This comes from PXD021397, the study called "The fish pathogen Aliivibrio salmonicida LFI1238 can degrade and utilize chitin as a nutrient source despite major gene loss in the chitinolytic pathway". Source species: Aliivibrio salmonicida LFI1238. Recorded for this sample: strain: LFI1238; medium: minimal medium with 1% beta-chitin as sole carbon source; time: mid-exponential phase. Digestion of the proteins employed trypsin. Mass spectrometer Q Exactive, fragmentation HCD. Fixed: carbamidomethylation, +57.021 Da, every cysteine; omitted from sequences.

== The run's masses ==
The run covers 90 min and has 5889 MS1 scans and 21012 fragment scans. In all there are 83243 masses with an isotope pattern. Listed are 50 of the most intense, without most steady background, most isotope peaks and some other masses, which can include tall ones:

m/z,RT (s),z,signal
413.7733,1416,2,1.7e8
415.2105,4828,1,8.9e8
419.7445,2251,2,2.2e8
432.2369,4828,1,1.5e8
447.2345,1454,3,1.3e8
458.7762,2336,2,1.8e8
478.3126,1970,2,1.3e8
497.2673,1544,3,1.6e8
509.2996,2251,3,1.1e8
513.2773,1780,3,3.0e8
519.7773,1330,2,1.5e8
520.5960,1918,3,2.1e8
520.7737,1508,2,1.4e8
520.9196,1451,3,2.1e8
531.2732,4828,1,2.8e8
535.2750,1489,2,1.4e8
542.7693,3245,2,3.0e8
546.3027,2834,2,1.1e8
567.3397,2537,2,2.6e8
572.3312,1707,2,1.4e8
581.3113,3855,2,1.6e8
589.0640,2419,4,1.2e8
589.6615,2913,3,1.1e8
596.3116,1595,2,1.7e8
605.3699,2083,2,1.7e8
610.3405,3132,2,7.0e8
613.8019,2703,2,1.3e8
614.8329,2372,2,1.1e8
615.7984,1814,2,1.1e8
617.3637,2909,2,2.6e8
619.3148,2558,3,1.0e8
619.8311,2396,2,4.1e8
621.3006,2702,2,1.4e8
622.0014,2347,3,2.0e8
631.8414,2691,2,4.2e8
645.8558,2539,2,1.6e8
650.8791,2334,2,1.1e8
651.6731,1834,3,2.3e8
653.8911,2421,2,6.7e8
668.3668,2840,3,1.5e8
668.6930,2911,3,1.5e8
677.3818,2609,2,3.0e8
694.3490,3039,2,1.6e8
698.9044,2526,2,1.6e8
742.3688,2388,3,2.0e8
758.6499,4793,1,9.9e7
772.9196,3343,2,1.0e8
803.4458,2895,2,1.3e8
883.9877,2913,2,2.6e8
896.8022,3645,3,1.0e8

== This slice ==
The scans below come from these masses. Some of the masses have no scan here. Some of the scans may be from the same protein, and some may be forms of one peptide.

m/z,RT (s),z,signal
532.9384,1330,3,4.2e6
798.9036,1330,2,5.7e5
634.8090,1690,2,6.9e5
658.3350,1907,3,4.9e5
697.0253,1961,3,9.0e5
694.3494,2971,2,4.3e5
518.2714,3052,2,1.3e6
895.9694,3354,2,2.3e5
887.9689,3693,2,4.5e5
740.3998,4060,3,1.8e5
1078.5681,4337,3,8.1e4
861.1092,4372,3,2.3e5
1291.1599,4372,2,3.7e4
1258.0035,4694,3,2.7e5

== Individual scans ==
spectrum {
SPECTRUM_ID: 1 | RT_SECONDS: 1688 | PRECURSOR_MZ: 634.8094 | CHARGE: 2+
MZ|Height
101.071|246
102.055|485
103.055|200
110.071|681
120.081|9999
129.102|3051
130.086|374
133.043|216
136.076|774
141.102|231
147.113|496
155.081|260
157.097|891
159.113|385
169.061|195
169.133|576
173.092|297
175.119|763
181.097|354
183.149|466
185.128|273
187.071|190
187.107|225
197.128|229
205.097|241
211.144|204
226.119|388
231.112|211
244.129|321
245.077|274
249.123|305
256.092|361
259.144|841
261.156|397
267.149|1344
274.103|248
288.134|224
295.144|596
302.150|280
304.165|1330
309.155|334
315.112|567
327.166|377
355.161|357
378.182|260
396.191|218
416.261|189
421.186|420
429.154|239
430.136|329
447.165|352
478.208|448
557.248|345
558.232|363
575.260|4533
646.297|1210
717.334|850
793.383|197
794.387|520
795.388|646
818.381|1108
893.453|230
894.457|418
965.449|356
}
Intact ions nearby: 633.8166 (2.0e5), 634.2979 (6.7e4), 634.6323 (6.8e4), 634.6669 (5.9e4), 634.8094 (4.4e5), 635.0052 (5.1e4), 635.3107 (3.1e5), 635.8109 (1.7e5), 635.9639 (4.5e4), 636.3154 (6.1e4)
Interpreted peaks: 147.11 y1+, 261.16 y2+, 421.19 y3+, 478.21 y4+, 575.26 y5+, 646.30 y6+, 717.33 y7+, 818.38 y8+, 965.45 y9+, 157.10 b2+, 304.17 b3+, 130.09 y1-NH3+, 244.13 y2-NH3+, 558.23 y5-NH3+, 129.10 a2+, 155.08 int PG, 173.09 int TA, 226.12 int APG, 231.11 int FT-H2O, 249.12 int FT, 267.15 int FF-CO, 295.14 int FF, 315.11 int PGC, 378.18 int FFT-H2O, 396.19 int FFT, 429.15 int PGCN, 120.08 F immonium, 133.04 C(cam) immonium
First choice: GVFFTAAPGCNK
Probability: 0.99

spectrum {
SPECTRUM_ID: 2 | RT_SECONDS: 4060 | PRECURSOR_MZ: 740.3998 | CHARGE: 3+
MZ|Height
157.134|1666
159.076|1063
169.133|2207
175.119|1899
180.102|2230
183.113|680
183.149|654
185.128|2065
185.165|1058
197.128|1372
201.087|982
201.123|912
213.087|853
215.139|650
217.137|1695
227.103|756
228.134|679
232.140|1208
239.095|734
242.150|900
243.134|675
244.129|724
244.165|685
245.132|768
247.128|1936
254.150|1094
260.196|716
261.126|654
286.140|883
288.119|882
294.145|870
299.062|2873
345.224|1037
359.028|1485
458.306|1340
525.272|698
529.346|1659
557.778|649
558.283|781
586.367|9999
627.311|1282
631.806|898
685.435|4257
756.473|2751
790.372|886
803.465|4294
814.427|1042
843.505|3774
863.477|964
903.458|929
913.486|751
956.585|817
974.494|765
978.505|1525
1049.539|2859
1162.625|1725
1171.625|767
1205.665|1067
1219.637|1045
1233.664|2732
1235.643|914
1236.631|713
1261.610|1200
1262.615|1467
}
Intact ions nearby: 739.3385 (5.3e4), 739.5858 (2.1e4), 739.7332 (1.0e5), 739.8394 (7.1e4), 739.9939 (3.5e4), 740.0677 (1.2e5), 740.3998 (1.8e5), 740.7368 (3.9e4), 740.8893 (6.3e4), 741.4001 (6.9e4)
Interpreted peaks: -
First choice: unassigned

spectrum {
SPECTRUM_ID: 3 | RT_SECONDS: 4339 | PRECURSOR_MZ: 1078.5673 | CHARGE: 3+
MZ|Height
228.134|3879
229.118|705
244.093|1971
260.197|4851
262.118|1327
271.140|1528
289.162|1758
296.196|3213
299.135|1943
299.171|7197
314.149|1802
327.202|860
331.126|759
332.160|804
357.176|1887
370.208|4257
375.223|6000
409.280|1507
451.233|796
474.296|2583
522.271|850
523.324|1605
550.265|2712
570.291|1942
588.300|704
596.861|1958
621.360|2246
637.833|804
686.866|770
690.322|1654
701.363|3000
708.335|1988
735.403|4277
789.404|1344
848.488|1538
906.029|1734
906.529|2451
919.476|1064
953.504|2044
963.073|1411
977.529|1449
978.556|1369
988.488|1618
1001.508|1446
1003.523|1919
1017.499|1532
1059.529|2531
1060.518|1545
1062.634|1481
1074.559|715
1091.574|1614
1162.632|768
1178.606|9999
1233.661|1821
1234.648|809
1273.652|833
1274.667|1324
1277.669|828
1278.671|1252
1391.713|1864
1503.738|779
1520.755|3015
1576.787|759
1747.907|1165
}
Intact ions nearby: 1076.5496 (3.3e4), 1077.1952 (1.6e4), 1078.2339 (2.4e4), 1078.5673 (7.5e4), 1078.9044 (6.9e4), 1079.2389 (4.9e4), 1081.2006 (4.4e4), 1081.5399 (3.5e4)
Interpreted peaks: 260.20 y2+, 375.22 y3+, 474.30 y4+, 621.36 y5+, 735.40 y6+, 848.49 y7+, 977.53 y8+, 1091.57 y9+, 1178.61 y10+, 1277.67 y11+, 1391.71 y12+, 1520.76 y13+, 299.17 b3+, 370.21 b4+, 701.36 b7+, 1273.65 b13+, 1503.74 y13-NH3+, 988.49 b10-H2O+, 1059.53 b11-H2O+, 1060.52 b11-NH3+, 228.13 int IN, 229.12 int DL, 244.09 int EN, 262.12 int NF, 271.14 int AQA, 296.20 int PVV, 314.15 int PSF-H2O, 327.20 int VIN, 331.13 int SNE, 332.16 int PSF, 357.18 int NIE, 409.28 int PVVI, 523.32 int PVVIN, 550.27 int PSFFA, 1278.67 y11+ isotope
First choice: VAQAPSFFASAPVVINIENVSNEINFVDLK with an M+1 precursor
Probability: 0.95

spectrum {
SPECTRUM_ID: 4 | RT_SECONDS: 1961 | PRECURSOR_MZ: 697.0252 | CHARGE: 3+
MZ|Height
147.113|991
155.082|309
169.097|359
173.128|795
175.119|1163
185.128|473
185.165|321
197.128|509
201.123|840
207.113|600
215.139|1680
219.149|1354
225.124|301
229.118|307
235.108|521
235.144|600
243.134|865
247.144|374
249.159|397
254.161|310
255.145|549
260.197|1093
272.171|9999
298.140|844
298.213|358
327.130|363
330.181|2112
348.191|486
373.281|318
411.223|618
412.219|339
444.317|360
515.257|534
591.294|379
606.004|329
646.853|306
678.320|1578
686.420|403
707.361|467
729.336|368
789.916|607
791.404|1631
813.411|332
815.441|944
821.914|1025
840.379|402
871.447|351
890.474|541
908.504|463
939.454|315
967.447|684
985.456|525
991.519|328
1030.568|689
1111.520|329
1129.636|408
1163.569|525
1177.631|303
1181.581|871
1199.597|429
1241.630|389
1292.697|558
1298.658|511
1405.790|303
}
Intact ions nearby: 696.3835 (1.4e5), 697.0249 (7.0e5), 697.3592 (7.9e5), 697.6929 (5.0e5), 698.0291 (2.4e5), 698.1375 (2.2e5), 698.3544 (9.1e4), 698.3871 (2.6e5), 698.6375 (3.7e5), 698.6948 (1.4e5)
Interpreted peaks: 147.11 y1+, 260.20 y2+, 373.28 y3+, 444.32 y4+, 686.42 y6+, 1241.63 y11+, 707.36 y13++, 821.91 y16++, 871.45 y17++, 201.12 b2+, 348.19 b3+, 1177.63 y11-CH4SO+, 789.92 y16-CH4SO++, 330.18 b3-H2O+, 173.13 a2+, 298.21 int ALL
First choice: LSFVGTATAGM(ox)DHVNQALLK
Probability: 0.90
Looks chimeric with: ELVEQRDDLTVIYQDPR (3+), giving 175.12 y1+, 243.13 b2+, 272.17 y2+, 515.26 y4+, 678.32 y5+, 791.40 y6+, 890.47 y7+, 985.46 b8+, 991.52 y8+, 1199.60 b10+, 1298.66 b11+

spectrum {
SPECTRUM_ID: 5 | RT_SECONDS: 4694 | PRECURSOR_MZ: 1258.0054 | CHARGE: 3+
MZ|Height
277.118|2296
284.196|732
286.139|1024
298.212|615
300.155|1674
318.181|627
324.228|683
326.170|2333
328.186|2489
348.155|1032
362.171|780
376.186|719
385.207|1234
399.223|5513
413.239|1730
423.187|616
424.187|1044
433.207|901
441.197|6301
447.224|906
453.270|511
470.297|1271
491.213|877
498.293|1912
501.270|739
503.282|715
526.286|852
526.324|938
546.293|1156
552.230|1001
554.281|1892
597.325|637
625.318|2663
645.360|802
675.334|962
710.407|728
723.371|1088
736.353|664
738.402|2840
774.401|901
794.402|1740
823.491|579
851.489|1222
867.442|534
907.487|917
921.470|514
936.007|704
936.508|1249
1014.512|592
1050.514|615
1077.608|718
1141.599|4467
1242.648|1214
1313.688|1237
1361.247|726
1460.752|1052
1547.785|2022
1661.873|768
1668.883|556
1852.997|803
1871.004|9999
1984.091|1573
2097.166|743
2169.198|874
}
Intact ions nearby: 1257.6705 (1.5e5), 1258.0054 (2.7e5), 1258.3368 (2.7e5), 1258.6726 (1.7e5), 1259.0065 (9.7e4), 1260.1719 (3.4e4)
Interpreted peaks: 503.28 y5+, 723.37 y7+, 794.40 y8+, 907.49 y9+, 1141.60 y11+, 1242.65 y12+, 1313.69 y13+, 1460.75 y14+, 1547.79 y15+, 1871.00 y18+, 936.01 y18++, 1984.09 y19+, 2097.17 y20+, 1361.25 y26++, 284.20 b3+, 399.22 b4+, 498.29 b5+, 645.36 b6+, 774.40 b7+, 921.47 b8+, 1050.51 b9+, 1853.00 y18-H2O+, 470.30 a5+, 277.12 int FE, 298.21 int IAL, 300.16 int DIA, 324.23 int LLP, 326.17 int PEV, 328.19 int VLD, 362.17 int DVF, 376.19 int VFE, 413.24 int DIAL, 424.19 int FEF, 441.20 int PEVD, 491.21 int DVFE, 554.28 int PEVDI, 625.32 int PEVDIA, 936.51 y18++ isotope
First choice: AVLDVFEFEPEVDIALLPLLSFATPHIAGYGLEGK with an M+1 precursor
Probability: 0.99

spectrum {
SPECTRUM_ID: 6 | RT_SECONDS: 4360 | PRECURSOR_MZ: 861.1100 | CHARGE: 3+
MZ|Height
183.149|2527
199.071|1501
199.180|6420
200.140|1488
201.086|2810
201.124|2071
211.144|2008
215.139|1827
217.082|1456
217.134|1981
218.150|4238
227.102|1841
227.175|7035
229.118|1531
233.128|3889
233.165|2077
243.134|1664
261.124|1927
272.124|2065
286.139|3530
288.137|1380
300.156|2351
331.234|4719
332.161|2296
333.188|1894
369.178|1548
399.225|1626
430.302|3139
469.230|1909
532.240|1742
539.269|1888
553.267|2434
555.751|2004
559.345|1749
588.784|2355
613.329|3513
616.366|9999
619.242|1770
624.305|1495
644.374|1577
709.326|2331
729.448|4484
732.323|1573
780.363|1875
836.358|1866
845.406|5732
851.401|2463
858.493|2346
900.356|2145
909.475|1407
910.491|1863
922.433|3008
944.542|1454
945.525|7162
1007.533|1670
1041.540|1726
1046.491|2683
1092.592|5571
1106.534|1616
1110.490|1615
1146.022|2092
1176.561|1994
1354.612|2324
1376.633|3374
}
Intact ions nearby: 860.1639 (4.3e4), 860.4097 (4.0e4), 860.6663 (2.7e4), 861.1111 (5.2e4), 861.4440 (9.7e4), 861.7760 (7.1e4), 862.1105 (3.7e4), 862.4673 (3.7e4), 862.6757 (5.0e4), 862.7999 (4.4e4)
Interpreted peaks: 218.15 y2+, 331.23 y3+, 430.30 y4+, 559.35 y5+, 616.37 y6+, 729.45 y7+, 858.49 y8+, 945.53 y9+, 1092.59 y10+, 227.18 b2+, 845.41 b7+, 1176.56 b10+, 1376.63 b12+, 200.14 y2-H2O+, 201.12 y2-NH3+, 199.18 a2+, 199.07 int SE-H2O, 201.09 int AE, 215.14 int EL-CO, 217.08 int SE, 229.12 int ID, 233.13 int PY-CO, 243.13 int EL, 261.12 int PY, 272.12 int AAE, 286.14 int GEV, 300.16 int ELG, 332.16 int PYA, 399.23 int LGEV, 532.24 int PYAAE
First choice: ILIDENM(ox)PYAAELFSELGEVIAK
Probability: 0.99

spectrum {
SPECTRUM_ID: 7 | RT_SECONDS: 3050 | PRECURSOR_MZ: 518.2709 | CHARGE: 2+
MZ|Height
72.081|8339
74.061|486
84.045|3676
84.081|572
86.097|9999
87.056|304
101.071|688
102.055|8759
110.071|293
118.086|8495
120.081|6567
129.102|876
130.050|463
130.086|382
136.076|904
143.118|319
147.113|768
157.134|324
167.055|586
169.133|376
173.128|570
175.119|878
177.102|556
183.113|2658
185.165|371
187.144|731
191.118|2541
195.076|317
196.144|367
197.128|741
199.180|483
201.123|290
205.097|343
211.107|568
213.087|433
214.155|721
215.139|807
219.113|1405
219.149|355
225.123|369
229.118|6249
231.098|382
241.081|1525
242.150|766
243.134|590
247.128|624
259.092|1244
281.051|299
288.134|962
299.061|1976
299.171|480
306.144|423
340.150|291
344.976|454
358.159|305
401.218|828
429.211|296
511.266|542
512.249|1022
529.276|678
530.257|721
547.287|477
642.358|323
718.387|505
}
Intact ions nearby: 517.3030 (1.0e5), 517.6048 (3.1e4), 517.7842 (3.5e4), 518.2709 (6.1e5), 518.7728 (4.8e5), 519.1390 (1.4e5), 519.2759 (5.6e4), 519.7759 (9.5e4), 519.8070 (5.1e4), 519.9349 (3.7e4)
Interpreted peaks: 118.09 y1+, 247.13 y2+, 242.15 b2+, 299.17 b3+, 547.29 b5+, 229.12 y2-H2O+, 358.16 y3-H2O+, 225.12 b2-NH3+, 429.21 b4-NH3+, 529.28 b5-H2O+, 530.26 b5-NH3+, 642.36 b6-H2O+, 101.07 a1+, 214.16 a2+, 177.10 int GF-CO, 187.14 int TI-CO, 197.13 int TI-H2O, 205.10 int GF, 215.14 int TI, 231.10 int EE-CO, 241.08 int EE-H2O, 243.13 int IE, 259.09 int EE, 288.13 int GFT-H2O, 306.14 int GFT, 72.08 V immonium, 74.06 T immonium, 84.05 E-H2O immonium, 86.10 L/I immonium, 102.06 E immonium, 120.08 F immonium
First choice: QLGFTIEEV
Probability: 0.99

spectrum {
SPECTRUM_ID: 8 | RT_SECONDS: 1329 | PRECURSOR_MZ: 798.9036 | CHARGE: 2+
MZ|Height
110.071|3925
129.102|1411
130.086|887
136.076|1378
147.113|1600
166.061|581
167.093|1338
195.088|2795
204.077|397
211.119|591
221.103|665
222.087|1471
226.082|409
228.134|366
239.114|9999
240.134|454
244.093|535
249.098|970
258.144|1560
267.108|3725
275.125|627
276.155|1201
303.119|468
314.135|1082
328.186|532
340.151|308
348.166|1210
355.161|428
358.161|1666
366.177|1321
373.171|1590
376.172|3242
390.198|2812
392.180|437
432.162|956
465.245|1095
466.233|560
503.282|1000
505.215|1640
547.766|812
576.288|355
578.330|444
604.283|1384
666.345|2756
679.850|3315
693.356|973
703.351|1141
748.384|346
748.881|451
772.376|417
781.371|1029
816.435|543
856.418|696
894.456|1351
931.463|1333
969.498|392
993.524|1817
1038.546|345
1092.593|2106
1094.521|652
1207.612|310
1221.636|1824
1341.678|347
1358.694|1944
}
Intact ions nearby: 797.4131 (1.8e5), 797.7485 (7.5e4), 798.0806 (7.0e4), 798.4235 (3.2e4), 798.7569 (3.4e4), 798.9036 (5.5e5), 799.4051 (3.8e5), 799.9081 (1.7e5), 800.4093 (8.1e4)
Interpreted peaks: 147.11 y1+, 276.16 y2+, 390.20 y3+, 503.28 y4+, 666.35 y5+, 781.37 y6+, 894.46 y7+, 993.52 y8+, 1092.59 y9+, 1221.64 y10+, 1358.69 y11+, 679.85 y11++, 748.38 y12++, 239.11 b2+, 376.17 b3+, 505.22 b4+, 604.28 b5+, 703.35 b6+, 816.44 b7+, 931.46 b8+, 466.23 b8++, 1094.52 b9+, 547.77 b9++, 1207.61 b10+, 129.10 y1-H2O+, 130.09 y1-NH3+, 258.14 y2-H2O+, 373.17 y3-NH3+, 1341.68 y11-NH3+, 221.10 b2-H2O+, 358.16 b3-H2O+, 211.12 a2+, 576.29 a5+, 226.08 int NE-H2O, 228.13 int LN, 244.09 int NE, 249.10 int HE-H2O, 267.11 int HE, 275.13 int HH, 328.19 int EVV, 348.17 int HEV-H2O, 366.18 int HEV, 392.18 int LDY, 465.25 int HEVV, 110.07 H immonium, 136.08 Y immonium, 748.88 y12++ isotope
First choice: THHEVVLDYLNEK
Probability: 0.99

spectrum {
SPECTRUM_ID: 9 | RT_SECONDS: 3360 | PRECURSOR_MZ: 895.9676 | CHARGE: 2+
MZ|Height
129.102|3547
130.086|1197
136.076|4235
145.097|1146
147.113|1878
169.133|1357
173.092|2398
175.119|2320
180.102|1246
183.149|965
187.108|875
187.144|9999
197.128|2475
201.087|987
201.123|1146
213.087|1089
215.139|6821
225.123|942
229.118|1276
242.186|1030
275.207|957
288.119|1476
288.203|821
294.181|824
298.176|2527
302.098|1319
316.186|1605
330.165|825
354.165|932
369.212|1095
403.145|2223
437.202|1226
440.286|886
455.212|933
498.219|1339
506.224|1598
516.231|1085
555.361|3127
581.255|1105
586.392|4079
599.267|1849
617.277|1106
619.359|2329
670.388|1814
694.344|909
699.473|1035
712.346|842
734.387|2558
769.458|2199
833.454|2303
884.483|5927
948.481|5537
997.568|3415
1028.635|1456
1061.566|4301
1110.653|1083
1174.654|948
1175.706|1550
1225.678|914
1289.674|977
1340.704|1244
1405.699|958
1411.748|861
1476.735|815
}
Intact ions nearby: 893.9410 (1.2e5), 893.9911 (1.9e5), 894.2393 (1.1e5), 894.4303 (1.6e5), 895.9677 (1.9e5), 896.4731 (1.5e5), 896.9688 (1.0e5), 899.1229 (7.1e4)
Interpreted peaks: 175.12 y1+, 288.20 y2+, 619.36 y5+, 734.39 y6+, 833.45 y7+, 948.48 y8+, 1061.57 y9+, 1174.65 y10+, 1289.67 y11+, 215.14 b2+, 316.19 b3+, 617.28 b6+, 555.36 y5-CH4SO+, 670.39 y6-CH4SO+, 769.46 y7-CH4SO+, 884.48 y8-CH4SO+, 997.57 y9-CH4SO+, 1110.65 y10-CH4SO+, 1225.68 y11-CH4SO+, 1340.70 y12-CH4SO+, 694.34 y12-NH3++, 1411.75 y13-CH4SO+, 197.13 b2-H2O+, 298.18 b3-H2O+, 369.21 b4-H2O+, 599.27 b6-H2O+, 712.35 b7-H2O+, 187.14 a2+, 145.10 int TA-CO, 173.09 int TA, 201.12 int DL-CO, 229.12 int DL, 288.12 int TAD, 302.10 int ADD, 403.15 int TADD
First choice: TLTADDLIDVDALM(ox)IR
Probability: 0.99

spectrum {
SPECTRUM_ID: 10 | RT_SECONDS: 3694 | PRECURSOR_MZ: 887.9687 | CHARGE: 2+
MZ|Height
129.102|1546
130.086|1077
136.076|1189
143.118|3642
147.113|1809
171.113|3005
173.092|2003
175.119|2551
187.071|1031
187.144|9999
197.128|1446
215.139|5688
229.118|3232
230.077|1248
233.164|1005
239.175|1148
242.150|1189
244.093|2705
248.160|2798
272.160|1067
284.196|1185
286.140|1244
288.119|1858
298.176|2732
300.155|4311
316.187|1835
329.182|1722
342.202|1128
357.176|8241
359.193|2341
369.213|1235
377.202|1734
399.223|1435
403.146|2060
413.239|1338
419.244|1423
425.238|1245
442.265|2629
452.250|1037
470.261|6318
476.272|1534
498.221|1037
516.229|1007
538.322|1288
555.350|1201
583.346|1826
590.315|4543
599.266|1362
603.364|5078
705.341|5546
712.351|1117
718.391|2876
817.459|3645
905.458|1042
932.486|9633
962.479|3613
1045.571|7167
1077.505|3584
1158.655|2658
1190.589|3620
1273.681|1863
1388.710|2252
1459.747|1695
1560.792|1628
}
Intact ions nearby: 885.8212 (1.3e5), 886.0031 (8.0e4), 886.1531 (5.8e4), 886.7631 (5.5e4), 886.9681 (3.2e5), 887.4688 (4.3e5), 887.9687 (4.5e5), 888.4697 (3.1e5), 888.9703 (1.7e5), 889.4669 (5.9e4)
Against scan 9, the neutral mass is about 16.00 Da lighter. The peaks in common include that scan's b2+, b3+ and y1+. Moved by the same mass: that scan's y5+ to 603.36, y6+ to 718.39, y7+ to 817.46, y8+ to 932.49, y9+ to 1045.57.
Interpreted peaks: 175.12 y1+, 419.24 y3+, 603.36 y5+, 718.39 y6+, 817.46 y7+, 932.49 y8+, 1045.57 y9+, 1158.66 y10+, 1273.68 y11+, 1388.71 y12+, 1459.75 y13+, 1560.79 y14+, 215.14 b2+, 316.19 b3+, 197.13 b2-H2O+, 298.18 b3-H2O+, 369.21 b4-H2O+, 599.27 b6-H2O+, 712.35 b7-H2O+, 187.14 a2+, 173.09 int TA, 187.07 int AD, 229.12 int DL, 286.14 int VDA, 288.12 int TAD, 300.16 int DAL, 342.20 int DLI, 399.22 int VDAL, 403.15 int TADD
First choice: TLTADDLIDVDALMIR
Probability: 0.99

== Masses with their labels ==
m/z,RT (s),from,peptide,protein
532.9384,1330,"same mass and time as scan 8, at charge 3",THHEVVLDYLNEK,bcp
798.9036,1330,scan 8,THHEVVLDYLNEK,bcp
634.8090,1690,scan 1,GVFFTAAPGCNK,pdxB
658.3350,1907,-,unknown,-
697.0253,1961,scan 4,LSFVGTATAGM(ox)DHVNQALLK,pdxB
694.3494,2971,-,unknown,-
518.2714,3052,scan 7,QLGFTIEEV,pdxB
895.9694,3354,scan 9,TLTADDLIDVDALM(ox)IR,pdxB
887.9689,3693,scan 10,TLTADDLIDVDALMIR,pdxB
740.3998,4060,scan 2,unknown,-
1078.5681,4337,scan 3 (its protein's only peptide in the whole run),VAQAPSFFASAPVVINIENVSNEINFVDLK with an M+1 precursor,minC (rests on one peptide)
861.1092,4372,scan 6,ILIDENM(ox)PYAAELFSELGEVIAK,pdxB
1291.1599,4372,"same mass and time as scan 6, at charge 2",ILIDENM(ox)PYAAELFSELGEVIAK,pdxB
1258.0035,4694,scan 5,AVLDVFEFEPEVDIALLPLLSFATPHIAGYGLEGK with an M+1 precursor,pdxB

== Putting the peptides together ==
- Scans 1, 4, 5, 6, 7, 9 and 10: 6 peptides of Erythronate-4-phosphate dehydrogenase (pdxB, B6EIW3). These scans cover residues 3-25, 29-44, 60-79, 82-93, 230-264 and 368-376 of its 376 residues.